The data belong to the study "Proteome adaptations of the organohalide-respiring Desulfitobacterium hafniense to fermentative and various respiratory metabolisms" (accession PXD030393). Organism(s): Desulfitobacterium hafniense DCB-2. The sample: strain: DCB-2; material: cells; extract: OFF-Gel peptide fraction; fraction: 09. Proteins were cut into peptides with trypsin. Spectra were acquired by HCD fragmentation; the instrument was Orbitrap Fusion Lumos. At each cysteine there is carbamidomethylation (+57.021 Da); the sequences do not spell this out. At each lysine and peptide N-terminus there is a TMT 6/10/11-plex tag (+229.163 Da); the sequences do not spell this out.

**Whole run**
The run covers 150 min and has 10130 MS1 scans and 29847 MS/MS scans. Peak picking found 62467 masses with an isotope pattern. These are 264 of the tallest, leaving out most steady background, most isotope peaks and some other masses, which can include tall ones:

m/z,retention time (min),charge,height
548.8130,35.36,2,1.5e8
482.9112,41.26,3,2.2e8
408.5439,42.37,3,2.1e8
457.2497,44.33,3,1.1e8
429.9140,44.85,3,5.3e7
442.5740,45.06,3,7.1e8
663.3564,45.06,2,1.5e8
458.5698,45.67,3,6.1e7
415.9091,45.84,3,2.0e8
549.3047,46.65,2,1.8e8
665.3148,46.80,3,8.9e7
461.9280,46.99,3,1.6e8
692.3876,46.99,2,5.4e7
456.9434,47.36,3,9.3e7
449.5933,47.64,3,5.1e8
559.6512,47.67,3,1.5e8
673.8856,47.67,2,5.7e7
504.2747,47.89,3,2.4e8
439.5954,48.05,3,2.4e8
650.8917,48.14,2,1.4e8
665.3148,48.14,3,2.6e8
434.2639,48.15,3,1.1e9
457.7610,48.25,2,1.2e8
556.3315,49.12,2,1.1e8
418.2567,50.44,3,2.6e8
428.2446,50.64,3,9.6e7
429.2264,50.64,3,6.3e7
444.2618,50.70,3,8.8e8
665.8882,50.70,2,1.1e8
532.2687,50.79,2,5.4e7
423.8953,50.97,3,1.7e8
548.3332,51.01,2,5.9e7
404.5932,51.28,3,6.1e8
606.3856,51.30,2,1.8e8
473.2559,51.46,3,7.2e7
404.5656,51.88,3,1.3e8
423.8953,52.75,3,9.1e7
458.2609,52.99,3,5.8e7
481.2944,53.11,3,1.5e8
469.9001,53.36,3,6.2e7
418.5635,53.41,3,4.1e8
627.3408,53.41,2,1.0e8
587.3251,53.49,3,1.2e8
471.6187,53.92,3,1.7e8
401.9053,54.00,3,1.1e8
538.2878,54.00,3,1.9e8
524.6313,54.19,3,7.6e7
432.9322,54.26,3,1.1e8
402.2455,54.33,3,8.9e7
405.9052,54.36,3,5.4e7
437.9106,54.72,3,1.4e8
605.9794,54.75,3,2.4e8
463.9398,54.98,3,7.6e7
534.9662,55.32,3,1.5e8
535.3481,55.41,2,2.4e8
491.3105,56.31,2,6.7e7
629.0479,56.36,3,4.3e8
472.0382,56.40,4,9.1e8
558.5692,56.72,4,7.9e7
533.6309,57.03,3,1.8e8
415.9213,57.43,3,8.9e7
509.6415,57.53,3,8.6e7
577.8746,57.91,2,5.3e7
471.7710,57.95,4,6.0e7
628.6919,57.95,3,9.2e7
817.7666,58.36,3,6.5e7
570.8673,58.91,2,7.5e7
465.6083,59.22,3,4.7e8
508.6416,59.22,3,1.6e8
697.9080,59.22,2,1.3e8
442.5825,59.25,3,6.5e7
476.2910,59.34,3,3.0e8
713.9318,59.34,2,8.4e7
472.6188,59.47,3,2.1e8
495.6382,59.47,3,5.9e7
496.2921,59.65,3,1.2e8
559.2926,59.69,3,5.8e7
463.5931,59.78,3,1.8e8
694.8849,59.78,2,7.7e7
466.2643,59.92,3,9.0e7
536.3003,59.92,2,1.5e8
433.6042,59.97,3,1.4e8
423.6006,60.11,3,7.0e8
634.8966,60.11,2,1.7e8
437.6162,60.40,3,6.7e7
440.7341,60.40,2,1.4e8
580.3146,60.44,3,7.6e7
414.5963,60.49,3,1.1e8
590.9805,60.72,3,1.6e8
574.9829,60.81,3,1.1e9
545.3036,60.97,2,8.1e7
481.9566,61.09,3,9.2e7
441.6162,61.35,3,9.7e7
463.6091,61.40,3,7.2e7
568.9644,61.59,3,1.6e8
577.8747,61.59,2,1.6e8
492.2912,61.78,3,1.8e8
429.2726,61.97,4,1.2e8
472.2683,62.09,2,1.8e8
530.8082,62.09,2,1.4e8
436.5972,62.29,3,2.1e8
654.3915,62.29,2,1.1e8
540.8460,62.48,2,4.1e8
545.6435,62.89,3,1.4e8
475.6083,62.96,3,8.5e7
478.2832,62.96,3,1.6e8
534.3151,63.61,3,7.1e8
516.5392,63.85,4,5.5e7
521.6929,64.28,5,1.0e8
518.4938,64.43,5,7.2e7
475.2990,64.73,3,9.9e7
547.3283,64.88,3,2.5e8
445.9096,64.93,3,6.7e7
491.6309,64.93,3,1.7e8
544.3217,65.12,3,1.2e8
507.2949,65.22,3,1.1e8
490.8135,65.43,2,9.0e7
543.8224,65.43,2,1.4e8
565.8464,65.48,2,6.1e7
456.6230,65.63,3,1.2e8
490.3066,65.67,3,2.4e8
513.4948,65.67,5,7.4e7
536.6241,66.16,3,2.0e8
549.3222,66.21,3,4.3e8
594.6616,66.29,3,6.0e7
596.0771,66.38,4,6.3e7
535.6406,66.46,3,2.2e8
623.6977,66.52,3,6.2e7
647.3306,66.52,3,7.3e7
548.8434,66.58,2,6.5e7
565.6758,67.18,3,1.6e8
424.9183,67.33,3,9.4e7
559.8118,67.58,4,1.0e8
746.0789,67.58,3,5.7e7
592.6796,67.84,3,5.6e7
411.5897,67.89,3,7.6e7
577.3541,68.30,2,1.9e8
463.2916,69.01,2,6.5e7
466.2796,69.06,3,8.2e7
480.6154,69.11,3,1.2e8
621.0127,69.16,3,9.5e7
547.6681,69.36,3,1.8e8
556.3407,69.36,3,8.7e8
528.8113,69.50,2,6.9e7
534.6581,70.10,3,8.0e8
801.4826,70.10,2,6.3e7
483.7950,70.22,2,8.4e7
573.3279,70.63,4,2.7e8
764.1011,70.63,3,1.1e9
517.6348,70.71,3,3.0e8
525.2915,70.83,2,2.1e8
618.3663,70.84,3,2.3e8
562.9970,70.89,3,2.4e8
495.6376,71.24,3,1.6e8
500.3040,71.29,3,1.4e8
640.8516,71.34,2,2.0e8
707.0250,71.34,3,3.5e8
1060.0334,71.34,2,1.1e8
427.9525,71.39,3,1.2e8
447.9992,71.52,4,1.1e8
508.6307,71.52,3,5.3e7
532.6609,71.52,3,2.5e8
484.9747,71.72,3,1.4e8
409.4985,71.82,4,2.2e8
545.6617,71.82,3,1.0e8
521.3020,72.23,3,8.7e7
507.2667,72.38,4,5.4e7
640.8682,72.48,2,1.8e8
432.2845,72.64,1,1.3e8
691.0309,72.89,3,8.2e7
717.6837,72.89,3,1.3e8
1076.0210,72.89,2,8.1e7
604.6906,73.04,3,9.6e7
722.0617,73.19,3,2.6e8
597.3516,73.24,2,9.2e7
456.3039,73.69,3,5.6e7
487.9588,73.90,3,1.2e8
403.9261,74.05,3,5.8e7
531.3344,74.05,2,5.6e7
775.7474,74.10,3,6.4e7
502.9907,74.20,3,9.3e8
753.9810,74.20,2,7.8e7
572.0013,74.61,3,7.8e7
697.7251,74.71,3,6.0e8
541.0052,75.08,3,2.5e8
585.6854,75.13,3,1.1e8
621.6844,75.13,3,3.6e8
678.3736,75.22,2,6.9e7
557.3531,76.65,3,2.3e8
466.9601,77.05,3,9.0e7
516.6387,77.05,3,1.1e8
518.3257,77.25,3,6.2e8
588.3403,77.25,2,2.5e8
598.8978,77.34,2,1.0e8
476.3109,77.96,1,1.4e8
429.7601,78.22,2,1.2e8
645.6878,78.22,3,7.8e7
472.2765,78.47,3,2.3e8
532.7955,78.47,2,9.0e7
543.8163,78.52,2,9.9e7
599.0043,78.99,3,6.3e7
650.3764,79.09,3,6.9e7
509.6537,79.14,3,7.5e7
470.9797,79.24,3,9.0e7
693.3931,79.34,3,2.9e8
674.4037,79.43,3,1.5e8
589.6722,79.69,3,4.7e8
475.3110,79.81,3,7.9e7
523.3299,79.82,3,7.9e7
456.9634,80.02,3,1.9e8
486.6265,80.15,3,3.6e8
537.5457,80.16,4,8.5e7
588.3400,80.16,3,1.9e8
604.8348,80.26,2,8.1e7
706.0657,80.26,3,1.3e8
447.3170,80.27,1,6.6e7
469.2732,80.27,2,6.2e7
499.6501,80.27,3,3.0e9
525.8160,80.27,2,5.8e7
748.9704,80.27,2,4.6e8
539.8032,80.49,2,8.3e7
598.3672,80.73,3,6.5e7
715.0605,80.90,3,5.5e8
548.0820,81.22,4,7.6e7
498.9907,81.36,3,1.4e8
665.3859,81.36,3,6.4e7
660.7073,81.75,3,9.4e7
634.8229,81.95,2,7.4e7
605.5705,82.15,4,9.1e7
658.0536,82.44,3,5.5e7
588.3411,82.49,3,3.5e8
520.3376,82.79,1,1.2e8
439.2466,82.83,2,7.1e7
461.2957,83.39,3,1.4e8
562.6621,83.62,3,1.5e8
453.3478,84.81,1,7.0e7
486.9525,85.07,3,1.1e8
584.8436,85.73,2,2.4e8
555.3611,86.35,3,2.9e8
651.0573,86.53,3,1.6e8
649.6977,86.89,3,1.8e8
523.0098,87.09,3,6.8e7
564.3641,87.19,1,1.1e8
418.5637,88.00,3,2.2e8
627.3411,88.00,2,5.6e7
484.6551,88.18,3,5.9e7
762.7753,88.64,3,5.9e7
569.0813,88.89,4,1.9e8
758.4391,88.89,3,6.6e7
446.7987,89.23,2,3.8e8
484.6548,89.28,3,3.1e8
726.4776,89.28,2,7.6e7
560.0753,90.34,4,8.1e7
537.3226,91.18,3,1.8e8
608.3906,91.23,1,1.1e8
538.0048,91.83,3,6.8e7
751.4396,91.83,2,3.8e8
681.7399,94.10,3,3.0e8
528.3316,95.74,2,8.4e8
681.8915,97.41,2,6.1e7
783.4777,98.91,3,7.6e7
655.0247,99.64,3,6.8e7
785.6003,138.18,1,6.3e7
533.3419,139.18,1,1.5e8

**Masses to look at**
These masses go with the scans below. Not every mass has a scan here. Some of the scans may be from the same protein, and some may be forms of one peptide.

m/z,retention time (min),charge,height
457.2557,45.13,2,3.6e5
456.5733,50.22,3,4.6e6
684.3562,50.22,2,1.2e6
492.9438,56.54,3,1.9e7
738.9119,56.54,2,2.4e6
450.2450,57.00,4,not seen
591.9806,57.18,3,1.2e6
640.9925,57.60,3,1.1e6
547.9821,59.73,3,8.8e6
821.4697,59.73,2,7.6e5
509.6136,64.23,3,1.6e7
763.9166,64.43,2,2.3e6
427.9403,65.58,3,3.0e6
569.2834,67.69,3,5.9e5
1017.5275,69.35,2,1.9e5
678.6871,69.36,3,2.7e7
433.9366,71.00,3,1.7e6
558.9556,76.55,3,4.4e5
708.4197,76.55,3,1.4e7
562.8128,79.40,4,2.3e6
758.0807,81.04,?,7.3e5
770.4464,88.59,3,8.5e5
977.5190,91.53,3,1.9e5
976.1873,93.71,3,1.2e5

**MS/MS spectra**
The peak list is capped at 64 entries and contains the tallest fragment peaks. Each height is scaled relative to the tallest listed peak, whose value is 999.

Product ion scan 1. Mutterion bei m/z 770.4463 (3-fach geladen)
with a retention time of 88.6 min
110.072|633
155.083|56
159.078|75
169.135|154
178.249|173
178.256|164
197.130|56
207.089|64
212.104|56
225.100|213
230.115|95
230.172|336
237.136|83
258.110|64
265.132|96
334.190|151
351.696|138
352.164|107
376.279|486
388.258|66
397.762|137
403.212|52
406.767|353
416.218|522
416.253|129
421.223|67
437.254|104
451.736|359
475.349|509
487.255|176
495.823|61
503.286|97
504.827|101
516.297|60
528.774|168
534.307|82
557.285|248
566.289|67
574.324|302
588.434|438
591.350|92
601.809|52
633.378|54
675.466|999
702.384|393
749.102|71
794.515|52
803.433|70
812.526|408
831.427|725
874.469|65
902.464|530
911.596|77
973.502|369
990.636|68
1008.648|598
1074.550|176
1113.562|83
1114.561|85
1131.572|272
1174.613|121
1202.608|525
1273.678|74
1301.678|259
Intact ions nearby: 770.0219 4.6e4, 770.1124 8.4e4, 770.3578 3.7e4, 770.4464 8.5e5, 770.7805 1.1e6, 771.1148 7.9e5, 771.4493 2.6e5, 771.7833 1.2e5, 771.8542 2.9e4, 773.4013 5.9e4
Best candidate: WSAQEAATGAVPVHSLVK
Confidence: 99%
Also possible: nothing close
Fragment ions: 376.28 = y1 | 475.35 = y2 | 588.43 = y3 | 675.47 = y4 | 812.53 = y5 | 406.77 = y5²⁺ | 911.60 = y6 | 1008.65 = y7 | 504.83 = y7²⁺ | 416.25 = b1 | 503.29 = b2 | 574.32 = b3 | 702.38 = b4 | 831.43 = b5 | 902.46 = b6 | 973.50 = b7 | 1074.55 = b8 | 1131.57 = b9 | 1202.61 = b10 | 1301.68 = b11 | 794.52 = y5-H2O | 397.76 = y5-H2O²⁺ | 990.64 = y7-H2O | 495.82 = y7-H2O²⁺ | 1113.56 = b9-H2O | 388.26 = a1 | 803.43 = a5 | 874.47 = a6 | 1174.61 = a10 | 1273.68 = a11 | 159.08 = int(SA) | 169.14 = int(VP-CO) | 197.13 = int(VP) | 207.09 = int(HS-H2O) | 212.10 = int(ATG-H2O) | 225.10 = int(HS) | 230.12 = int(ATG) | 237.14 = int(VH) | 258.11 = int(QE) | 334.19 = int(PVH) | 421.22 = int(PVHS) | 437.25 = int(VHSL) | 534.31 = int(PVHSL) | 633.38 = int(PVHSLV) | 110.07 = imm H | 230.17 = cleaved tag | 1114.56 = b9-H2O M+1

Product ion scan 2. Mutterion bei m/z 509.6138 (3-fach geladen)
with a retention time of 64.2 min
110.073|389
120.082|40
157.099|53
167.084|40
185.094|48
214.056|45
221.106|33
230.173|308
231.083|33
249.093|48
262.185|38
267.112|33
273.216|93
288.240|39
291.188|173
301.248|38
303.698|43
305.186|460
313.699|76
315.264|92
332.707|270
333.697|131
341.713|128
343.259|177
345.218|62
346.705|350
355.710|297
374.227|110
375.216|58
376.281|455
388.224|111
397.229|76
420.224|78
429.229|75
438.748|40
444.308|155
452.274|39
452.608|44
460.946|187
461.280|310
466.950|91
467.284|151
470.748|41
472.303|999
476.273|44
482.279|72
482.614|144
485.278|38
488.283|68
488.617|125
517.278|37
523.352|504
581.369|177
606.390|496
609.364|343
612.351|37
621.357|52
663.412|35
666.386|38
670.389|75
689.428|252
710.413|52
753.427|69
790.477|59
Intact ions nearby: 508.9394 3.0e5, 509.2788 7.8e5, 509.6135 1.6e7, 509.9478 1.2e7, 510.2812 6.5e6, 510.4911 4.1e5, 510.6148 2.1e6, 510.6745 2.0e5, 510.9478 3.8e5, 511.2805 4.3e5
Best candidate: LEHTM[+15.9949]M[+15.9949]FK
Confidence: 99%
Also possible: nothing close
Fragment ions: 376.28 = y1 | 523.35 = y2 | 670.39 = y3 | 343.26 = b1 | 472.30 = b2 | 609.36 = b3 | 305.19 = b3²⁺ | 710.41 = b4 | 355.71 = b4²⁺ | 429.23 = b5²⁺ | 606.39 = y3-CH4SO | 753.43 = y4-CH4SO | 346.71 = b4-H2O²⁺ | 420.22 = b5-H2O²⁺ | 315.26 = a1 | 444.31 = a2 | 581.37 = a3 | 488.28 = prec-CH4SO³⁺ | 231.08 = int(TM[+15.9949]-H2O) | 249.09 = int(TM[+15.9949]) | 267.11 = int(EH) | 110.07 = imm H | 120.08 = imm F | 230.17 = cleaved tag

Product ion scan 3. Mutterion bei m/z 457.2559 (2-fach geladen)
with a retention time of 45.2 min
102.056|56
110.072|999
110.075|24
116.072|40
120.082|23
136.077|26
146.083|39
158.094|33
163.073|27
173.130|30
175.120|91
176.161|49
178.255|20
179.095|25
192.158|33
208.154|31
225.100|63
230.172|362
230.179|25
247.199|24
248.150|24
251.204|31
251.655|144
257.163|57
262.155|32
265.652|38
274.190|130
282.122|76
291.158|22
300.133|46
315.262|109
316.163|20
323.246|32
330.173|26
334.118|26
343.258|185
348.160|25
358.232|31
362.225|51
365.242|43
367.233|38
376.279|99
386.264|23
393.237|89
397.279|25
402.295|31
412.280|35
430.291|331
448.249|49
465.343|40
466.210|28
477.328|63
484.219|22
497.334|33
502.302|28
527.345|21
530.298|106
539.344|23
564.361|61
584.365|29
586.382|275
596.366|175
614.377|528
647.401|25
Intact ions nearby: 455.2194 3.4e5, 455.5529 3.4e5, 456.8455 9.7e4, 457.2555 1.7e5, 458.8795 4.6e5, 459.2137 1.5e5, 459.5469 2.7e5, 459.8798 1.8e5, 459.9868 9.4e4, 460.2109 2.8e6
Best candidate: ISPSHSG
Confidence: 95%
Also possible: nothing close
Fragment ions: 163.07 = y2 | 300.13 = y3 | 484.22 = y5 | 343.26 = b1 | 430.29 = b2 | 527.35 = b3 | 614.38 = b4 | 282.12 = y3-H2O | 466.21 = y5-H2O | 412.28 = b2-H2O | 596.37 = b4-H2O | 315.26 = a1 | 402.30 = a2 | 586.38 = a4 | 448.25 = prec-H2O²⁺ | 225.10 = int(SH) | 110.07 = imm H | 230.17 = cleaved tag

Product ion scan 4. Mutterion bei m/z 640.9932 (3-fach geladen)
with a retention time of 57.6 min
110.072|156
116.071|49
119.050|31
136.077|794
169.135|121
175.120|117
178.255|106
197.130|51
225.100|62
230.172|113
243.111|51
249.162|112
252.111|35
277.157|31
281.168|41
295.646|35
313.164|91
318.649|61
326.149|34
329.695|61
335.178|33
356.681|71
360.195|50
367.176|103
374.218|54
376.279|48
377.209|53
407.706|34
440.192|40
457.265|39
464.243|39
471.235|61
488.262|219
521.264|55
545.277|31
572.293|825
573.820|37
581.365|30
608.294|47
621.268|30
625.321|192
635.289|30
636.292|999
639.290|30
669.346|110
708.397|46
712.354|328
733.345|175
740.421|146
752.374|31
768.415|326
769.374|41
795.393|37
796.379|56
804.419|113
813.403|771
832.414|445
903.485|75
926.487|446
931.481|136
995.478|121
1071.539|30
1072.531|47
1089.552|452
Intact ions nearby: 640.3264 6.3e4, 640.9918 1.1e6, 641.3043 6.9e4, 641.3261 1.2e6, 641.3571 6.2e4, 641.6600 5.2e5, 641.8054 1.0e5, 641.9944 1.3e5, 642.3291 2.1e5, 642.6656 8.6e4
Best candidate: M[+15.9949]SGDPVYITSHNQAR
Confidence: 99%
Also possible: nothing close
Fragment ions: 175.12 = y1 | 374.22 = y3 | 488.26 = y4 | 625.32 = y5 | 313.16 = y5²⁺ | 712.35 = y6 | 356.68 = y6²⁺ | 813.40 = y7 | 926.49 = y8 | 1089.55 = y9 | 545.28 = y9²⁺ | 377.21 = b1 | 464.24 = b2 | 521.26 = b3 | 636.29 = b4 | 733.35 = b5 | 832.41 = b6 | 995.48 = b7 | 471.24 = y4-NH3 | 608.29 = y5-NH3 | 795.39 = y7-H2O | 796.38 = y7-NH3 | 1071.54 = y9-H2O | 1072.53 = y9-NH3 | 457.27 = b3-CH4SO | 572.29 = b4-CH4SO | 669.35 = b5-CH4SO | 768.42 = b6-CH4SO | 931.48 = b7-CH4SO | 804.42 = a6 | 169.14 = int(PV-CO) | 197.13 = int(PV) | 225.10 = int(SH) | 243.11 = int(NQ) | 249.16 = int(YI-CO) | 252.11 = int(HN) | 277.16 = int(YI) | 326.15 = int(TSH) | 360.20 = int(PVY) | 440.19 = int(TSHN) | 110.07 = imm H | 136.08 = imm Y | 230.17 = cleaved tag

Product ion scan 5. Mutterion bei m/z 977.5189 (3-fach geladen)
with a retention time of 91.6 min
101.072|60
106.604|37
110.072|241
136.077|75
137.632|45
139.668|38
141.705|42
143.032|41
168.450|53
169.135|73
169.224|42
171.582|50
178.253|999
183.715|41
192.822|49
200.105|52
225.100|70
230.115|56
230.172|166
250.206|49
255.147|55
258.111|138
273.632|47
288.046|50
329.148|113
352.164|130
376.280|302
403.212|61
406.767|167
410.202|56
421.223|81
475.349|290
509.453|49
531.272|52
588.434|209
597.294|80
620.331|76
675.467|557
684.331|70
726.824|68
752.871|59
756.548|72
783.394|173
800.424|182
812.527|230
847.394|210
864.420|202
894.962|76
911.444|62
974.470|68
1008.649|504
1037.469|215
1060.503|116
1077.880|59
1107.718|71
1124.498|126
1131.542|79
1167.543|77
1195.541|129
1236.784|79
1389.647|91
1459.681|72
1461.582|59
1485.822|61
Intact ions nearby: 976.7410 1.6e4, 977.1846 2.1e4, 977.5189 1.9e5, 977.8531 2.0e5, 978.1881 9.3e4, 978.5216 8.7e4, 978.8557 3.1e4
Relative to scan 1, this peptide measures about 621.22 Da heavier. Shared peaks include that scan's y1, y2, y3, y4, y5, y5²⁺ and y7. Moved by the same mass: scan 1's b1 to 1037.47 (b6 here), b2 to 1124.50 (b7 here), b3 to 1195.54 (b8 here).
Best candidate: YGM[+15.9949]SYW[+3.9949]SAQEAATGAVPVHSLVK
Confidence: 90%
Also possible: nothing close
Fragment ions: 376.28 = y1 | 475.35 = y2 | 588.43 = y3 | 675.47 = y4 | 812.53 = y5 | 406.77 = y5²⁺ | 1008.65 = y7 | 1107.72 = y8 | 597.29 = b3 | 684.33 = b4 | 847.39 = b5 | 1037.47 = b6 | 1124.50 = b7 | 1195.54 = b8 | 620.33 = b4-CH4SO | 783.39 = b5-CH4SO | 1060.50 = b7-CH4SO | 1131.54 = b8-CH4SO | 1459.68 = b11-CH4SO | 1167.54 = a8 | 200.11 = int(AQ) | 225.10 = int(HS) | 230.12 = int(ATG) | 258.11 = int(QE) | 329.15 = int(AQE) | 421.22 = int(PVHS) | 101.07 = imm Q | 110.07 = imm H | 136.08 = imm Y | 230.17 = cleaved tag

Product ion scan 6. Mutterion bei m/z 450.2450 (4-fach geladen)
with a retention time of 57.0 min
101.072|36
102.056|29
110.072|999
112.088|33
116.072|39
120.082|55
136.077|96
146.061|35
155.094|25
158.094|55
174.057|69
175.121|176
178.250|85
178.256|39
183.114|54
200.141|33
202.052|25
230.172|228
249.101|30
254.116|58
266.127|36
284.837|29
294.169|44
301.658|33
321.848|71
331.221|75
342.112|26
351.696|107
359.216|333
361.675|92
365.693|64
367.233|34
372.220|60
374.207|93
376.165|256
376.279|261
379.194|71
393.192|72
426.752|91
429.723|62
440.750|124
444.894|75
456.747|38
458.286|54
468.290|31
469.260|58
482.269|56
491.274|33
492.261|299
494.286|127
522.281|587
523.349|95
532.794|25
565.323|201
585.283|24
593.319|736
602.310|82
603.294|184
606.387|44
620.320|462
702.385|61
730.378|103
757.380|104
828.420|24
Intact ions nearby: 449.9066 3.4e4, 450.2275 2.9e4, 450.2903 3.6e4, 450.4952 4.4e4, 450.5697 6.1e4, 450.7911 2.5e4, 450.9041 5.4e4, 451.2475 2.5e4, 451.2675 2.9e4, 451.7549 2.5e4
Compared with scan 2, this peptide measures about 271.13 Da heavier. Recurring here: that scan's y1 and y2. Moved by the same mass, divided by the ion's charge: that scan's b3²⁺ to 440.75 (b5²⁺ here), b4²⁺ to 491.27 (b6²⁺ here).
Best candidate: DRLEHTM[+15.9949]M[+15.9949]FK
Confidence: 98%
Also possible: nothing close
Fragment ions: 376.28 = y1 | 523.35 = y2 | 372.22 = b4²⁺ | 440.75 = b5²⁺ | 294.17 = b5³⁺ | 491.27 = b6²⁺ | 606.39 = y3-CH4SO | 482.27 = b6-H2O²⁺ | 102.06 = imm E | 110.07 = imm H | 112.09 = imm R-NH3 | 120.08 = imm F | 230.17 = cleaved tag

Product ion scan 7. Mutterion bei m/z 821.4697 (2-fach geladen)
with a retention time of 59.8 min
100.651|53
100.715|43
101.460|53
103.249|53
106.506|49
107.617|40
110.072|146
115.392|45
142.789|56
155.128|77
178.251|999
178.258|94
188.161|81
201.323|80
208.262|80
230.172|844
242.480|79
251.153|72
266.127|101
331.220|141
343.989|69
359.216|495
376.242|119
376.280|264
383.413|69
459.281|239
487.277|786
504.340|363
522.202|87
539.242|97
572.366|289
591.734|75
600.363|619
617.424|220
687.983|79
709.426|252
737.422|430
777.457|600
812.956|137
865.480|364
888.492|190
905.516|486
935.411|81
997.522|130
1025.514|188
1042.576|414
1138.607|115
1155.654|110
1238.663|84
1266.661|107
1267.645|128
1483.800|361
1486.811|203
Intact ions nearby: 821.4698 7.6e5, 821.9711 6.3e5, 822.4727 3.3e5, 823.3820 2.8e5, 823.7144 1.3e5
Best candidate: EQLHQCLQK
Confidence: 99%
Also possible: nothing close
Fragment ions: 376.28 = y1 | 504.34 = y2 | 617.42 = y3 | 777.46 = y4 | 905.52 = y5 | 1042.58 = y6 | 1155.65 = y7 | 359.22 = b1 | 487.28 = b2 | 600.36 = b3 | 737.42 = b4 | 865.48 = b5 | 1025.51 = b6 | 1138.61 = b7 | 1266.66 = b8 | 888.49 = y5-NH3 | 331.22 = a1 | 459.28 = a2 | 572.37 = a3 | 709.43 = a4 | 997.52 = a6 | 1238.66 = a8 | 812.96 = prec-NH3²⁺ | 251.15 = int(LH) | 266.13 = int(HQ) | 539.24 = int(LHQC) | 110.07 = imm H | 230.17 = cleaved tag

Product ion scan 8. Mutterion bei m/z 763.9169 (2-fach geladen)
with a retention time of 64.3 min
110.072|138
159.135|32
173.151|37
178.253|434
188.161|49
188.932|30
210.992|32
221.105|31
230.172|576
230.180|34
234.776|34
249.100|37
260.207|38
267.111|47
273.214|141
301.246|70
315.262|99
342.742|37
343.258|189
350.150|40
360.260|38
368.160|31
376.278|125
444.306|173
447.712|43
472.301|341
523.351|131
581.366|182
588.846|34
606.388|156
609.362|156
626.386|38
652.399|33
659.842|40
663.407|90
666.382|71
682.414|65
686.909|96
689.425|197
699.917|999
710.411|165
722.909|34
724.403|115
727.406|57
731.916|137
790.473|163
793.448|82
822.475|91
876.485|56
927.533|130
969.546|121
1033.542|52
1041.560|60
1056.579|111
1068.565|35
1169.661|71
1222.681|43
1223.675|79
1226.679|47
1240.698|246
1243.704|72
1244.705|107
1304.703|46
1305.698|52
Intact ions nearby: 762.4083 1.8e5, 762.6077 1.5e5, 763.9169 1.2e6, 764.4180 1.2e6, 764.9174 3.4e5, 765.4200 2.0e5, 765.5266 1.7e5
Same neutral mass as scan 2, at another charge and at about the same time. Recurring here: that scan's b1, b2, b3, b4, y1 and y2.
Best candidate: LEHTM[+15.9949]M[+15.9949]FK
Confidence: 99%
Also possible: nothing close
Fragment ions: 376.28 = y1 | 523.35 = y2 | 343.26 = b1 | 472.30 = b2 | 609.36 = b3 | 710.41 = b4 | 606.39 = y3-CH4SO | 793.45 = b5-CH4SO | 315.26 = a1 | 444.31 = a2 | 581.37 = a3 | 682.41 = a4 | 731.92 = prec-CH4SO²⁺ | 350.15 = int(EHT-H2O) | 368.16 = int(EHT) | 110.07 = imm H | 230.17 = cleaved tag

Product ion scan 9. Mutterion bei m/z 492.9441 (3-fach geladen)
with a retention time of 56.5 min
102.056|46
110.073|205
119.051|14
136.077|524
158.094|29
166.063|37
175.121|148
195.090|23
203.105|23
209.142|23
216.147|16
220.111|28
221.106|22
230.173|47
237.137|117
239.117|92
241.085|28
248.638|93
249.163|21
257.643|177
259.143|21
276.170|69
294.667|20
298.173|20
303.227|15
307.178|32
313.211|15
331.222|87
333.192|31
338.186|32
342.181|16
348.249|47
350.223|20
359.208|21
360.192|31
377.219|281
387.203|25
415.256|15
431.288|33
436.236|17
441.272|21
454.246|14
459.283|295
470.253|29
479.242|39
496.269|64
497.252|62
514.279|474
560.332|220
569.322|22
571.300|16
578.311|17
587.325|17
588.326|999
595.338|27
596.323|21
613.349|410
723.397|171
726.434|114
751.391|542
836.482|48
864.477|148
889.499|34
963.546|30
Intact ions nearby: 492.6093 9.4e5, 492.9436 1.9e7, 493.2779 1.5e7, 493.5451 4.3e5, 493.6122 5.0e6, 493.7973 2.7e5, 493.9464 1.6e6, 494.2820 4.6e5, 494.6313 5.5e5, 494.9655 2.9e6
Best candidate: TQEYIVHTTR
Confidence: 99%
Also possible: nothing close
Fragment ions: 175.12 = y1 | 276.17 = y2 | 377.22 = y3 | 514.28 = y4 | 257.64 = y4²⁺ | 613.35 = y5 | 307.18 = y5²⁺ | 726.43 = y6 | 889.50 = y7 | 331.22 = b1 | 459.28 = b2 | 588.33 = b3 | 751.39 = b4 | 864.48 = b5 | 963.55 = b6 | 158.09 = y1-NH3 | 259.14 = y2-NH3 | 359.21 = y3-H2O | 360.19 = y3-NH3 | 496.27 = y4-H2O | 497.25 = y4-NH3 | 248.64 = y4-H2O²⁺ | 595.34 = y5-H2O | 596.32 = y5-NH3 | 298.17 = y5-H2O²⁺ | 441.27 = b2-H2O | 571.30 = b3-NH3 | 303.23 = a1 | 431.29 = a2 | 560.33 = a3 | 723.40 = a4 | 836.48 = a5 | 203.11 = int(TT) | 209.14 = int(VH-CO) | 221.11 = int(HT-H2O) | 237.14 = int(VH) | 239.12 = int(HT) | 338.19 = int(VHT) | 350.22 = int(IVH) | 102.06 = imm E | 110.07 = imm H | 136.08 = imm Y | 230.17 = cleaved tag

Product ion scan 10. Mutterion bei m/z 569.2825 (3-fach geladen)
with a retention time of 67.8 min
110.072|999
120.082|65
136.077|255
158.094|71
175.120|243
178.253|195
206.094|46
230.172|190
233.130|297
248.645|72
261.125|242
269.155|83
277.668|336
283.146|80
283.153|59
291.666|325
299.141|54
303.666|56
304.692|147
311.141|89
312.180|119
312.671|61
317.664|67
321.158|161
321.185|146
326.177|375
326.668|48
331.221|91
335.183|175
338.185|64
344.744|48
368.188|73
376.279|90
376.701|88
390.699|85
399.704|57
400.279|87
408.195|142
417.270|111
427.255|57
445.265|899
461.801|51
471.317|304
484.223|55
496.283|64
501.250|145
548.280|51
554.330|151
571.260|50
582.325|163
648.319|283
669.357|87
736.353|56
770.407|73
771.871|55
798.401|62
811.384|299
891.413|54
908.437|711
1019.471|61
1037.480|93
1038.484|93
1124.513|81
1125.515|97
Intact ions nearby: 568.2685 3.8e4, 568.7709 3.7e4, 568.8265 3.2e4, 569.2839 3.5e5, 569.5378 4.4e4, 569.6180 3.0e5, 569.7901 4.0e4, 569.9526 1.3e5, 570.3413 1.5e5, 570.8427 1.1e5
Best candidate: TNHSEPYFYYR
Confidence: 99%
Also possible: nothing close
Fragment ions: 175.12 = y1 | 338.19 = y2 | 501.25 = y3 | 648.32 = y4 | 811.38 = y5 | 908.44 = y6 | 1037.48 = y7 | 1124.51 = y8 | 331.22 = b1 | 445.27 = b2 | 582.33 = b3 | 291.67 = b3²⁺ | 669.36 = b4 | 335.18 = b4²⁺ | 798.40 = b5 | 399.70 = b5²⁺ | 158.09 = y1-NH3 | 321.16 = y2-NH3 | 484.22 = y3-NH3 | 891.41 = y6-NH3 | 1019.47 = y7-H2O | 427.26 = b2-H2O | 283.15 = b3-NH3²⁺ | 326.18 = b4-H2O²⁺ | 326.67 = b4-NH3²⁺ | 390.70 = b5-H2O²⁺ | 417.27 = a2 | 554.33 = a3 | 770.41 = a5 | 233.13 = int(PY-CO) | 261.13 = int(PY) | 283.15 = int(YF-CO) | 311.14 = int(YF) | 408.20 = int(PYF) | 571.26 = int(PYFY) | 110.07 = imm H | 120.08 = imm F | 136.08 = imm Y | 230.17 = cleaved tag | 1038.48 = y7 M+1 | 1125.52 = y8 M+1

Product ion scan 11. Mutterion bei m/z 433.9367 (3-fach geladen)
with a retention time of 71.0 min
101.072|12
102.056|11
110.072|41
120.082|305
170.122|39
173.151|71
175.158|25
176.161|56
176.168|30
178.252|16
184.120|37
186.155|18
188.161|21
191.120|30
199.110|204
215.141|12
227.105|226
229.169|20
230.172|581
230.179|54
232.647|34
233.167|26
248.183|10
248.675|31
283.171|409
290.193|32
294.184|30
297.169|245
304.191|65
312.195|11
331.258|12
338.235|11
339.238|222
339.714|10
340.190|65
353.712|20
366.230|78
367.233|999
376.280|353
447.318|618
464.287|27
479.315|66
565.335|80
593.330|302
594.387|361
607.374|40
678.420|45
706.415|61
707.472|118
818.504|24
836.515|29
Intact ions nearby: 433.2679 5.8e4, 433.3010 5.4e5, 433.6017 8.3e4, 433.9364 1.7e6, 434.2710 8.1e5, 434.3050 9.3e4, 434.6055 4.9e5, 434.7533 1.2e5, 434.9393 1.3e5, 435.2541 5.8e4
Best candidate: HPELFAK
Confidence: 99%
Also possible: nothing close
Fragment ions: 376.28 = y1 | 447.32 = y2 | 594.39 = y3 | 707.47 = y4 | 836.52 = y5 | 367.23 = b1 | 184.12 = b1²⁺ | 464.29 = b2 | 232.65 = b2²⁺ | 593.33 = b3 | 297.17 = b3²⁺ | 706.42 = b4 | 353.71 = b4²⁺ | 818.50 = y5-H2O | 339.24 = a1 | 565.34 = a3 | 678.42 = a4 | 199.11 = int(PE-CO) | 227.11 = int(PE) | 340.19 = int(PEL) | 102.06 = imm E | 110.07 = imm H | 120.08 = imm F | 230.17 = cleaved tag

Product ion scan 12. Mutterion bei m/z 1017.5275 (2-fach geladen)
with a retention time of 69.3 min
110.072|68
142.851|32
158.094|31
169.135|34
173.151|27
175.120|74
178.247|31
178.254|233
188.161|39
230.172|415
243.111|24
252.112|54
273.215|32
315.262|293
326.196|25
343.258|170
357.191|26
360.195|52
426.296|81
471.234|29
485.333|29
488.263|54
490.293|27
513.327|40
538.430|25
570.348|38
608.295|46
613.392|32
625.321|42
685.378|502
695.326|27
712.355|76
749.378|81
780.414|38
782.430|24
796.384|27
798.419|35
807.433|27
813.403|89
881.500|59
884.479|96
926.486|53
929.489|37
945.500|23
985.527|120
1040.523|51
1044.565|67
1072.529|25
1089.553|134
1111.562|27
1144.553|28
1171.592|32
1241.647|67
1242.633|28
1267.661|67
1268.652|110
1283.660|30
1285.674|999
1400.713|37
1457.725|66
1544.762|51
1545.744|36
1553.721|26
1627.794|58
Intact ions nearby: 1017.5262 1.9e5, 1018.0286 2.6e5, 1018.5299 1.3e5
Relative to scan 4, this peptide measures about 113.08 Da heavier. The peaks in common include scan 4's y1, y4, y5, y6, y7, y8 and y9. Shifted by that mass: that scan's b1 to 490.29 (b2 here), b4 to 749.38 (b5 here), b6 to 945.50 (b7 here).
Best candidate: LM[+15.9949]SGDPVYITSHNQAR
Confidence: 99%
Also possible: nothing close
Fragment ions: 175.12 = y1 | 488.26 = y4 | 625.32 = y5 | 712.36 = y6 | 813.40 = y7 | 926.49 = y8 | 1089.55 = y9 | 1285.67 = y11 | 1400.71 = y12 | 1457.73 = y13 | 1544.76 = y14 | 343.26 = b1 | 490.29 = b2 | 749.38 = b5 | 945.50 = b7 | 158.09 = y1-NH3 | 357.19 = y3-NH3 | 471.23 = y4-NH3 | 608.30 = y5-NH3 | 695.33 = y6-NH3 | 796.38 = y7-NH3 | 1072.53 = y9-NH3 | 1171.59 = y10-NH3 | 1267.66 = y11-H2O | 1268.65 = y11-NH3 | 1627.79 = y15-CH4SO | 426.30 = b2-CH4SO | 513.33 = b3-CH4SO | 570.35 = b4-CH4SO | 685.38 = b5-CH4SO | 782.43 = b6-CH4SO | 881.50 = b7-CH4SO | 1044.57 = b8-CH4SO | 315.26 = a1 | 985.53 = prec-CH4SO²⁺ | 243.11 = int(NQ) | 252.11 = int(HN) | 360.20 = int(PVY) | 110.07 = imm H | 230.17 = cleaved tag

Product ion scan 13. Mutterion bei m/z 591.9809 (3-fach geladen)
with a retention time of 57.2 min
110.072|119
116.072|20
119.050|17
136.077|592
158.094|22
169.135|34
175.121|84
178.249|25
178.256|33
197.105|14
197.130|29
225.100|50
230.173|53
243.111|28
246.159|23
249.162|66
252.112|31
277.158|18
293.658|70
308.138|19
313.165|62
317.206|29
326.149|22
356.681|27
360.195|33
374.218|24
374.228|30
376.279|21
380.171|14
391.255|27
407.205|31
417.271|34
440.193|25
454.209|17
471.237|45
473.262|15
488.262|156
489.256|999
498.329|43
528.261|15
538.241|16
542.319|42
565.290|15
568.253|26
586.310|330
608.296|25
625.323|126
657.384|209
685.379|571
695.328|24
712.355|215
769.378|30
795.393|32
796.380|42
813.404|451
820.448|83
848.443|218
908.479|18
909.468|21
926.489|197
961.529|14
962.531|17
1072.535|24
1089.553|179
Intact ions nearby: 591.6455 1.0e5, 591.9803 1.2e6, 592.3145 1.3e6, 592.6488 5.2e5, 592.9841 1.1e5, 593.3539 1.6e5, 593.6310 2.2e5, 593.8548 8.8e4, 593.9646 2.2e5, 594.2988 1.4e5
Against scan 4, this peptide measures about 147.04 Da lighter. Recurring here: that scan's y4, y5, y5²⁺, y6, y6²⁺, y7, y8 and y9. Moved by the same mass: that scan's b2 to 317.21 (b1 here), b3 to 374.23 (b2 here), b4 to 489.26 (b3 here), b5 to 586.31 (b4 here), b6 to 685.38 (b5 here).
Best candidate: SGDPVYITSHNQAR
Confidence: 99%
Also possible: nothing close
Fragment ions: 175.12 = y1 | 246.16 = y2 | 374.22 = y3 | 488.26 = y4 | 625.32 = y5 | 313.17 = y5²⁺ | 712.36 = y6 | 356.68 = y6²⁺ | 813.40 = y7 | 407.21 = y7²⁺ | 926.49 = y8 | 1089.55 = y9 | 317.21 = b1 | 374.23 = b2 | 489.26 = b3 | 586.31 = b4 | 685.38 = b5 | 848.44 = b6 | 961.53 = b7 | 158.09 = y1-NH3 | 608.30 = y5-NH3 | 695.33 = y6-NH3 | 795.39 = y7-H2O | 796.38 = y7-NH3 | 908.48 = y8-H2O | 909.47 = y8-NH3 | 1072.54 = y9-NH3 | 657.38 = a5 | 820.45 = a6 | 169.14 = int(PV-CO) | 197.11 = int(SH-CO) | 197.13 = int(PV) | 225.10 = int(SH) | 243.11 = int(NQ) | 249.16 = int(YI-CO) | 252.11 = int(HN) | 277.16 = int(YI) | 308.14 = int(TSH-H2O) | 326.15 = int(TSH) | 360.20 = int(PVY) | 380.17 = int(HNQ) | 440.19 = int(TSHN) | 110.07 = imm H | 136.08 = imm Y | 230.17 = cleaved tag | 962.53 = b7 M+1

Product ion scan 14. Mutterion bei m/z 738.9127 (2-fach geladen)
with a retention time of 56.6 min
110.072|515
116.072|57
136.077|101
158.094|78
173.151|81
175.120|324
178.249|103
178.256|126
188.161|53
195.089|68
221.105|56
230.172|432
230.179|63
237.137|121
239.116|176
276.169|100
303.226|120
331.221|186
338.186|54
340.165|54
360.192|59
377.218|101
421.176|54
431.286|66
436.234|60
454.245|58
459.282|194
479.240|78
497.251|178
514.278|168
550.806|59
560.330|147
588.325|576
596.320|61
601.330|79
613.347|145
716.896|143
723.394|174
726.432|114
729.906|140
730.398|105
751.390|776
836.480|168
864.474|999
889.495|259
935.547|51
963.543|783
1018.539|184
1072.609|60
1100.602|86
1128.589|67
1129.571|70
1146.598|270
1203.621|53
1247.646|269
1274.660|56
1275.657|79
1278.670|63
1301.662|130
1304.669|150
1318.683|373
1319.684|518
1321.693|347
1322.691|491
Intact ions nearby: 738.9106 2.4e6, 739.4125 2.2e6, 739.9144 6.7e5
The same neutral mass as scan 9, in a different charge state and at about the same time. Recurring here: that scan's b6, y1, y2, y3, y4, y5, y6 and y7.
Best candidate: TQEYIVHTTR
Confidence: 99%
Also possible: nothing close
Fragment ions: 175.12 = y1 | 276.17 = y2 | 377.22 = y3 | 514.28 = y4 | 613.35 = y5 | 726.43 = y6 | 889.50 = y7 | 1018.54 = y8 | 1146.60 = y9 | 331.22 = b1 | 459.28 = b2 | 588.33 = b3 | 751.39 = b4 | 864.47 = b5 | 963.54 = b6 | 1100.60 = b7 | 550.81 = b7²⁺ | 601.33 = b8²⁺ | 158.09 = y1-NH3 | 360.19 = y3-NH3 | 497.25 = y4-NH3 | 596.32 = y5-NH3 | 1128.59 = y9-H2O | 1129.57 = y9-NH3 | 303.23 = a1 | 431.29 = a2 | 560.33 = a3 | 723.39 = a4 | 836.48 = a5 | 935.55 = a6 | 1072.61 = a7 | 729.91 = prec-H2O²⁺ | 730.40 = prec-NH3²⁺ | 221.11 = int(HT-H2O) | 237.14 = int(VH) | 239.12 = int(HT) | 338.19 = int(VHT) | 340.17 = int(HTT) | 421.18 = int(QEY) | 110.07 = imm H | 136.08 = imm Y | 230.17 = cleaved tag

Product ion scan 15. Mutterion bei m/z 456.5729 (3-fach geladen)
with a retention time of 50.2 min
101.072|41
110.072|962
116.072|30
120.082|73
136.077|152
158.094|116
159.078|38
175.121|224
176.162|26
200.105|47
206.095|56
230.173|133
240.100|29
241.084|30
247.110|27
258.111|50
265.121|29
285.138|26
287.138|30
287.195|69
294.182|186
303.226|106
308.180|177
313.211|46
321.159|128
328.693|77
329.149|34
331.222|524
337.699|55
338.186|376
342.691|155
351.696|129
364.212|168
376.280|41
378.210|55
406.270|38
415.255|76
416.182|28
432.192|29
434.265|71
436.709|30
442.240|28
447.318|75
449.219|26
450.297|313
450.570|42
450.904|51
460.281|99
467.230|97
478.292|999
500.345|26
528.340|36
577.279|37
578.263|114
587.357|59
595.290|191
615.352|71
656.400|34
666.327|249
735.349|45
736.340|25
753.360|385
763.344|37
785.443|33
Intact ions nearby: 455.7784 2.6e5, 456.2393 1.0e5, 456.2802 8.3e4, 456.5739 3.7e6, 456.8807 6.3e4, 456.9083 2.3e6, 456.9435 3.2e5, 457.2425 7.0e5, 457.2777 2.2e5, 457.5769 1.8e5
Best candidate: TFHSAQEYR
Confidence: 99%
Also possible: nothing close
Fragment ions: 175.12 = y1 | 338.19 = y2 | 467.23 = y3 | 595.29 = y4 | 666.33 = y5 | 753.36 = y6 | 331.22 = b1 | 478.29 = b2 | 615.35 = b3 | 308.18 = b3²⁺ | 351.70 = b4²⁺ | 158.09 = y1-NH3 | 321.16 = y2-NH3 | 449.22 = y3-H2O | 577.28 = y4-H2O | 578.26 = y4-NH3 | 735.35 = y6-H2O | 736.34 = y6-NH3 | 436.71 = y7-H2O²⁺ | 460.28 = b2-H2O | 342.69 = b4-H2O²⁺ | 378.21 = b5-H2O²⁺ | 442.24 = b6-H2O²⁺ | 303.23 = a1 | 450.30 = a2 | 587.36 = a3 | 450.57 = prec-H2O³⁺ | 159.08 = int(SA) | 200.11 = int(AQ) | 240.10 = int(QE-H2O) | 258.11 = int(QE) | 285.14 = int(FH) | 287.14 = int(SAQ) | 329.15 = int(AQE) | 416.18 = int(SAQE) | 101.07 = imm Q | 110.07 = imm H | 120.08 = imm F | 136.08 = imm Y | 230.17 = cleaved tag | 450.90 = prec-H2O³⁺ M+1

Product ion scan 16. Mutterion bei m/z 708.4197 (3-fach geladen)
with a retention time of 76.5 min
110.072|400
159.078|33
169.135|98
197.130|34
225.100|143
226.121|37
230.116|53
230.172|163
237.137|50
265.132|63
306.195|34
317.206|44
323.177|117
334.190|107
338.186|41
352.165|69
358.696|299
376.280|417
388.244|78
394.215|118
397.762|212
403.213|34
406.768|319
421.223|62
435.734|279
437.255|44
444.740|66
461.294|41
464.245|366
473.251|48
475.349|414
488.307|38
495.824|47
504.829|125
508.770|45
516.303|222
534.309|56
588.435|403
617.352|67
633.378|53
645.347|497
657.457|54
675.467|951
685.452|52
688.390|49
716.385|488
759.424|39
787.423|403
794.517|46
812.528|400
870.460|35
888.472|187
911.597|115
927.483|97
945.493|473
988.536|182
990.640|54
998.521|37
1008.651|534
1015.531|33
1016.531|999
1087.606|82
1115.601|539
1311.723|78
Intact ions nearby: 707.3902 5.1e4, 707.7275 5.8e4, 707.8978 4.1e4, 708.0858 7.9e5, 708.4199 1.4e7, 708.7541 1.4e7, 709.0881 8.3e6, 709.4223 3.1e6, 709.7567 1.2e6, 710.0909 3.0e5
Relative to scan 1, the neutral mass is about 186.08 Da lighter. Shared peaks include scan 1's y2, y3, y4, y5, y5²⁺, y6, y7 and y7²⁺. Shifted by that mass: that scan's b2 to 317.21 (b1 here), b3 to 388.24 (b2 here), b4 to 516.30 (b3 here), b5 to 645.35 (b4 here), b6 to 716.39 (b5 here).
Best candidate: SAQEAATGAVPVHSLVK
Confidence: 99%
Also possible: nothing close
Fragment ions: 376.28 = y1 | 475.35 = y2 | 588.44 = y3 | 675.47 = y4 | 812.53 = y5 | 406.77 = y5²⁺ | 911.60 = y6 | 1008.65 = y7 | 504.83 = y7²⁺ | 317.21 = b1 | 388.24 = b2 | 516.30 = b3 | 645.35 = b4 | 716.39 = b5 | 787.42 = b6 | 888.47 = b7 | 945.49 = b8 | 1016.53 = b9 | 1115.60 = b10 | 1311.72 = b12 | 657.46 = y4-H2O | 794.52 = y5-H2O | 397.76 = y5-H2O²⁺ | 990.64 = y7-H2O | 495.82 = y7-H2O²⁺ | 870.46 = b7-H2O | 927.48 = b8-H2O | 998.52 = b9-H2O | 488.31 = a3 | 617.35 = a4 | 688.39 = a5 | 759.42 = a6 | 988.54 = a9 | 1087.61 = a10 | 159.08 = int(TG) | 169.14 = int(VP-CO) | 197.13 = int(VP) | 225.10 = int(HS) | 230.12 = int(ATG) | 237.14 = int(VH) | 334.19 = int(PVH) | 338.19 = int(HSL) | 421.22 = int(PVHS) | 437.26 = int(VHSL) | 534.31 = int(PVHSL) | 633.38 = int(PVHSLV) | 110.07 = imm H | 230.17 = cleaved tag

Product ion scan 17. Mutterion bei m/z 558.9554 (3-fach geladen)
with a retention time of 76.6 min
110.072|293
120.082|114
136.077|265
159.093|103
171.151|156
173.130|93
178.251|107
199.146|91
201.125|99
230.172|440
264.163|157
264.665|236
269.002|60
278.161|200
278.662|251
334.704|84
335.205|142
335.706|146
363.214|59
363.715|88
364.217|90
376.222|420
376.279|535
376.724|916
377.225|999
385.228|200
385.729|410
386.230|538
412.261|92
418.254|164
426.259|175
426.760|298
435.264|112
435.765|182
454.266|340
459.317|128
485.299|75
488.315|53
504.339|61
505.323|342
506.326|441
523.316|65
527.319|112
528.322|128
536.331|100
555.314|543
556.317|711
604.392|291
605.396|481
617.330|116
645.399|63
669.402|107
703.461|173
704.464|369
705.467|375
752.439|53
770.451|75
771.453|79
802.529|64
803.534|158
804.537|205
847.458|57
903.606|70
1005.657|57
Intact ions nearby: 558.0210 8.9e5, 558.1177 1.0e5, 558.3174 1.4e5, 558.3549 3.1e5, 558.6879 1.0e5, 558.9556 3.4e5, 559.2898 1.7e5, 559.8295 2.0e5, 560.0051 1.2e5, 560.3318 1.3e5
Best candidate: not identified

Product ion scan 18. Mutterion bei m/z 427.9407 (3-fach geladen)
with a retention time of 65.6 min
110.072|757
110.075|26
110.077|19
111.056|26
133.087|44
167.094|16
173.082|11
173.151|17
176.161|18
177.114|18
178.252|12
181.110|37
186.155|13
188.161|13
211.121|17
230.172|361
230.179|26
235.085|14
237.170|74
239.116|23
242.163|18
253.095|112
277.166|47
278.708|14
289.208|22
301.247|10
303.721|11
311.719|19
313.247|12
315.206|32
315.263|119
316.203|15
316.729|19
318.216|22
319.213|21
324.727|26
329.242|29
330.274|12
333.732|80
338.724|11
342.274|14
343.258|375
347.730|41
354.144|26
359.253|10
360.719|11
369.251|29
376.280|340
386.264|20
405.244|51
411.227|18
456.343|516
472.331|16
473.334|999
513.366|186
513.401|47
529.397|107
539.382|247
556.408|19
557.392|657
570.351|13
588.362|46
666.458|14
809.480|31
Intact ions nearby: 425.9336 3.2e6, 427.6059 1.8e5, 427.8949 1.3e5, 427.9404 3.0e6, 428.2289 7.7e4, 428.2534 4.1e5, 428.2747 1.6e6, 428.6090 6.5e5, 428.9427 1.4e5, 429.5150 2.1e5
Best candidate: LLTHDPK
Confidence: 99%
Also possible: nothing close
Fragment ions: 376.28 = y1 | 473.33 = y2 | 237.17 = y2²⁺ | 588.36 = y3 | 343.26 = b1 | 456.34 = b2 | 557.39 = b3 | 347.73 = b4²⁺ | 809.48 = b5 | 405.24 = b5²⁺ | 359.25 = y1-NH3 | 570.35 = y3-H2O | 539.38 = b3-H2O | 338.72 = b4-H2O²⁺ | 315.26 = a1 | 529.40 = a3 | 211.12 = int(TH-CO) | 239.12 = int(TH) | 253.10 = int(HD) | 354.14 = int(THD) | 110.07 = imm H | 230.17 = cleaved tag

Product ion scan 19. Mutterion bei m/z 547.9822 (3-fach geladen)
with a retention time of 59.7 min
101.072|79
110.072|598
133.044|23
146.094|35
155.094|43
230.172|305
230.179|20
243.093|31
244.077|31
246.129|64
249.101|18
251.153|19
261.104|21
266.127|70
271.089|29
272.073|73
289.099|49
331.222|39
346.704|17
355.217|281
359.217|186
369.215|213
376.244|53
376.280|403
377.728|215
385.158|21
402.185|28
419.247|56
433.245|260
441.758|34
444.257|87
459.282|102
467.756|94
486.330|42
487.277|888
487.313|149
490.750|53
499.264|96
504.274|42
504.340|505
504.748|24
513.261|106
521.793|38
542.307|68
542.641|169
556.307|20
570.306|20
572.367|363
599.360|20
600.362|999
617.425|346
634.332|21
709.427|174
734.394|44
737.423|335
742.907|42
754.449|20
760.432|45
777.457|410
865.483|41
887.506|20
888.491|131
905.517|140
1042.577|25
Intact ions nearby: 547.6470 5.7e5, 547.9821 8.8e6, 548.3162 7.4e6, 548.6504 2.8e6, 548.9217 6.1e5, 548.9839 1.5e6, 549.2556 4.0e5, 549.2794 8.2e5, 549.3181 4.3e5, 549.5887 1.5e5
The same neutral mass as scan 7, in a different charge state and at about the same time. Recurring here: scan 7's b4, b5, y1, y2, y3, y4, y5 and y6.
Best candidate: EQLHQCLQK
Confidence: 99%
Also possible: nothing close
Fragment ions: 376.28 = y1 | 504.34 = y2 | 617.43 = y3 | 777.46 = y4 | 905.52 = y5 | 1042.58 = y6 | 521.79 = y6²⁺ | 359.22 = b1 | 487.28 = b2 | 600.36 = b3 | 737.42 = b4 | 369.22 = b4²⁺ | 865.48 = b5 | 433.25 = b5²⁺ | 513.26 = b6²⁺ | 486.33 = y2-H2O | 487.31 = y2-NH3 | 760.43 = y4-NH3 | 888.49 = y5-NH3 | 504.75 = b6-NH3²⁺ | 331.22 = a1 | 459.28 = a2 | 572.37 = a3 | 709.43 = a4 | 542.31 = prec-NH3³⁺ | 251.15 = int(LH) | 261.10 = int(QC-CO) | 266.13 = int(HQ) | 289.10 = int(QC) | 402.19 = int(QCL) | 101.07 = imm Q | 110.07 = imm H | 133.04 = imm C(cam) | 230.17 = cleaved tag

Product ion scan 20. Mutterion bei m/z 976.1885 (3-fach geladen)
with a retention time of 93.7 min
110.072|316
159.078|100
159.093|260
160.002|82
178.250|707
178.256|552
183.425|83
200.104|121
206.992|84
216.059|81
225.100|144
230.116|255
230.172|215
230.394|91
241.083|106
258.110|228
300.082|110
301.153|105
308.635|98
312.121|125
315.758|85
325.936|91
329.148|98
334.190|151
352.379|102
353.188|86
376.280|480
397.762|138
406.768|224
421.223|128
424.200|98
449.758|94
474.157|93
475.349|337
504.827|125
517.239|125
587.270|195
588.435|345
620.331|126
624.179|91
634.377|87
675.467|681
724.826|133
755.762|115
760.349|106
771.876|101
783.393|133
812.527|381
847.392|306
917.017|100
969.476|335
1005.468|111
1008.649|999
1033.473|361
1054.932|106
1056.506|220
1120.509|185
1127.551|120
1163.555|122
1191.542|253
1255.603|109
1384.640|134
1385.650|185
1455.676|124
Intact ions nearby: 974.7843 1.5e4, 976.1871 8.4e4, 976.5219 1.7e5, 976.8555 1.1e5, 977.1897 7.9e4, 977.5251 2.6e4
Compared with scan 5, this peptide measures about 3.99 Da lighter. Recurring here: scan 5's b5, y1, y2, y3, y4, y5, y5²⁺ and y7. Shifted by that mass: scan 5's b6 to 1033.47, b7 to 1120.51, b8 to 1191.54.
Best candidate: YGM[+15.9949]SYWSAQEAATGAVPVHSLVK
Confidence: 90%
Also possible: nothing close
Fragment ions: 376.28 = y1 | 475.35 = y2 | 588.44 = y3 | 675.47 = y4 | 812.53 = y5 | 406.77 = y5²⁺ | 1008.65 = y7 | 504.83 = y7²⁺ | 847.39 = b5 | 1033.47 = b6 | 1120.51 = b7 | 1191.54 = b8 | 397.76 = y5-H2O²⁺ | 620.33 = b4-CH4SO | 783.39 = b5-CH4SO | 969.48 = b6-CH4SO | 1056.51 = b7-CH4SO | 1127.55 = b8-CH4SO | 1255.60 = b9-CH4SO | 1163.56 = a8 | 159.08 = int(SA) | 200.10 = int(AQ) | 225.10 = int(HS) | 230.12 = int(ATG) | 258.11 = int(QE) | 301.15 = int(AATG) | 329.15 = int(AQE) | 334.19 = int(PVH) | 421.22 = int(PVHS) | 110.07 = imm H | 159.09 = imm W | 230.17 = cleaved tag

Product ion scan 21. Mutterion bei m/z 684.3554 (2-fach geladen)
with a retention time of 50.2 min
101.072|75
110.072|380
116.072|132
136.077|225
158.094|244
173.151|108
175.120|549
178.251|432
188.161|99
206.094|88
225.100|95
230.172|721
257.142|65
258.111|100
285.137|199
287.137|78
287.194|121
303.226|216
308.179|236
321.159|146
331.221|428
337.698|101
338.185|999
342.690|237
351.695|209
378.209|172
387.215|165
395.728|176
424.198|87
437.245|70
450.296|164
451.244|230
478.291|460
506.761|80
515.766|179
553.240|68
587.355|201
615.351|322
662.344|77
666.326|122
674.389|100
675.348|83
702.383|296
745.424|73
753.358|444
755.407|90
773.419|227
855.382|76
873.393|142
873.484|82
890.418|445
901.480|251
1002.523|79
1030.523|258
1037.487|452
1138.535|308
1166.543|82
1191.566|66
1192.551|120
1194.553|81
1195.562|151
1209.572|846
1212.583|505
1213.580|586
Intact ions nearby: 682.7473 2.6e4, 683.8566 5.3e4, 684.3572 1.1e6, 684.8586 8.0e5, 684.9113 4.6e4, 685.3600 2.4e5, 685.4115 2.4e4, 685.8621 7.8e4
The same neutral mass as scan 15, at another charge and at about the same time. Shared peaks include scan 15's b1, b2, b3, b4²⁺, y1, y2, y5 and y6.
Best candidate: TFHSAQEYR
Confidence: 99%
Also possible: nothing close
Fragment ions: 175.12 = y1 | 338.19 = y2 | 666.33 = y5 | 753.36 = y6 | 890.42 = y7 | 1037.49 = y8 | 331.22 = b1 | 478.29 = b2 | 615.35 = b3 | 702.38 = b4 | 351.70 = b4²⁺ | 773.42 = b5 | 387.22 = b5²⁺ | 901.48 = b6 | 451.24 = b6²⁺ | 1030.52 = b7 | 515.77 = b7²⁺ | 158.09 = y1-NH3 | 321.16 = y2-NH3 | 873.39 = y7-NH3 | 342.69 = b4-H2O²⁺ | 755.41 = b5-H2O | 378.21 = b5-H2O²⁺ | 506.76 = b7-H2O²⁺ | 303.23 = a1 | 450.30 = a2 | 587.36 = a3 | 674.39 = a4 | 745.42 = a5 | 873.48 = a6 | 1002.52 = a7 | 675.35 = prec-H2O²⁺ | 225.10 = int(HS) | 257.14 = int(FH-CO) | 258.11 = int(QE) | 285.14 = int(FH) | 287.14 = int(SAQ) | 424.20 = int(HSAQ) | 101.07 = imm Q | 110.07 = imm H | 136.08 = imm Y | 230.17 = cleaved tag

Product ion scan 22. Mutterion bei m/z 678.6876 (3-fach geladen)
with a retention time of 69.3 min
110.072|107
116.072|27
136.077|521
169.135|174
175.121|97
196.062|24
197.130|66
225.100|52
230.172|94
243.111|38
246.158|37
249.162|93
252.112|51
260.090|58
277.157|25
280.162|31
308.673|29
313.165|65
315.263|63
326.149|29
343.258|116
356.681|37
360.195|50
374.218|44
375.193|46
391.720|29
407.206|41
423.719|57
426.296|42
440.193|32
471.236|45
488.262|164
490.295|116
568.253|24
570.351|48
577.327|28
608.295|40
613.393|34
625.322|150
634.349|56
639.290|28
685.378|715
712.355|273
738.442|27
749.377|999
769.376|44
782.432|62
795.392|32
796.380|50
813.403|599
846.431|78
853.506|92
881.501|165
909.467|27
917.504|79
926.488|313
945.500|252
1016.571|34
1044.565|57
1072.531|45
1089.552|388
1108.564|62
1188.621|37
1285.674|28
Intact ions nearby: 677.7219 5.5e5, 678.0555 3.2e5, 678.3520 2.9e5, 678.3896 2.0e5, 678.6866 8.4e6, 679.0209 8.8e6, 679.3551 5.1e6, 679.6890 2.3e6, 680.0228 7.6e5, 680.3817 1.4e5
Same neutral mass as scan 12, in a different charge state and at about the same time. The peaks in common include scan 12's y1, y4, y5, y6, y7, y8, y9 and y11.
Best candidate: LM[+15.9949]SGDPVYITSHNQAR
Confidence: 99%
Also possible: nothing close
Fragment ions: 175.12 = y1 | 246.16 = y2 | 374.22 = y3 | 488.26 = y4 | 625.32 = y5 | 313.17 = y5²⁺ | 712.36 = y6 | 356.68 = y6²⁺ | 813.40 = y7 | 407.21 = y7²⁺ | 926.49 = y8 | 1089.55 = y9 | 1188.62 = y10 | 1285.67 = y11 | 343.26 = b1 | 490.30 = b2 | 577.33 = b3 | 634.35 = b4 | 749.38 = b5 | 846.43 = b6 | 945.50 = b7 | 1108.56 = b8 | 471.24 = y4-NH3 | 608.30 = y5-NH3 | 795.39 = y7-H2O | 796.38 = y7-NH3 | 909.47 = y8-NH3 | 1072.53 = y9-NH3 | 426.30 = b2-CH4SO | 570.35 = b4-CH4SO | 685.38 = b5-CH4SO | 782.43 = b6-CH4SO | 881.50 = b7-CH4SO | 1044.57 = b8-CH4SO | 315.26 = a1 | 917.50 = a7 | 169.14 = int(PV-CO) | 197.13 = int(PV) | 225.10 = int(SH) | 243.11 = int(NQ) | 249.16 = int(YI-CO) | 252.11 = int(HN) | 260.09 = int(SGD) | 277.16 = int(YI) | 326.15 = int(TSH) | 360.20 = int(PVY) | 440.19 = int(TSHN) | 110.07 = imm H | 136.08 = imm Y | 230.17 = cleaved tag

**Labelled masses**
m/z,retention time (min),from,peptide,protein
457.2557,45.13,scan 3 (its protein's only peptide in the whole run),ISPSHSG,Stage 0 sporulation protein A homolog (B8FSN9) (rests on one peptide)
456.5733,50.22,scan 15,TFHSAQEYR,"Putative anti-sigma regulatory factor, serine/threonine protein kinase (B8FVN5)"
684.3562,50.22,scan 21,TFHSAQEYR,"Putative anti-sigma regulatory factor, serine/threonine protein kinase (B8FVN5)"
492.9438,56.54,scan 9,TQEYIVHTTR,Rhodanese domain protein (B8FP35)
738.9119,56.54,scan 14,TQEYIVHTTR,Rhodanese domain protein (B8FP35)
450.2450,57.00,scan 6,DRLEHTM[+15.9949]M[+15.9949]FK,Dhaf_3564
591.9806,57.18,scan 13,SGDPVYITSHNQAR,Dhaf_3564
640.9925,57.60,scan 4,M[+15.9949]SGDPVYITSHNQAR,Dhaf_3564
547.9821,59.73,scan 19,EQLHQCLQK,"Putative anti-sigma regulatory factor, serine/threonine protein kinase (B8FVN5)"
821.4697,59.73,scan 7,EQLHQCLQK,"Putative anti-sigma regulatory factor, serine/threonine protein kinase (B8FVN5)"
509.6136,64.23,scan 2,LEHTM[+15.9949]M[+15.9949]FK,Dhaf_3564
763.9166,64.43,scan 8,LEHTM[+15.9949]M[+15.9949]FK,Dhaf_3564
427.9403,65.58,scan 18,LLTHDPK,Cobalamin B12-binding domain protein (B8FY82)
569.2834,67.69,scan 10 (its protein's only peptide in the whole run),TNHSEPYFYYR,SMC domain protein (B8FY67) (rests on one peptide)
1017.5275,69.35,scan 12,LM[+15.9949]SGDPVYITSHNQAR,Dhaf_3564
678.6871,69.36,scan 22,LM[+15.9949]SGDPVYITSHNQAR,Dhaf_3564
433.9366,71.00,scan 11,HPELFAK,Cobalamin B12-binding domain protein (B8FY82)
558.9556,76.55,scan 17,no label,-
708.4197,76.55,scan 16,SAQEAATGAVPVHSLVK,Rhodanese domain protein (B8FP35)
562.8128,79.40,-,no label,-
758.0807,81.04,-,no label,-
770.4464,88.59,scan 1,WSAQEAATGAVPVHSLVK,Rhodanese domain protein (B8FP35)
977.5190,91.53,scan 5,YGM[+15.9949]SYW[+3.9949]SAQEAATGAVPVHSLVK,Rhodanese domain protein (B8FP35)
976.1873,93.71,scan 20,YGM[+15.9949]SYWSAQEAATGAVPVHSLVK,Rhodanese domain protein (B8FP35)

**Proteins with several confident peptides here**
- Scans 1, 5, 9, 14, 16 and 20: 4 peptides of Rhodanese domain protein (Dhaf_1508, B8FP35). These scans cover residues 201-210 and 309-331 of its 352 residues.
- Scans 2, 4, 6, 8, 12, 13 and 22: 5 peptides of UPF0297 protein Dhaf_3564 (Dhaf_3564, B8FQC1). These scans cover residues 2-11 and 45-60 of its 83 residues.
- Scans 7, 15, 19 and 21: 2 peptides of Putative anti-sigma regulatory factor, serine/threonine protein kinase (Dhaf_4432, B8FVN5). These scans cover residues 9-17 and 21-29 of its 149 residues.
- Scans 11 and 18: 2 peptides of Cobalamin B12-binding domain protein (Dhaf_0906, B8FY82). These scans cover residues 273-279 and 377-383 of its 456 residues.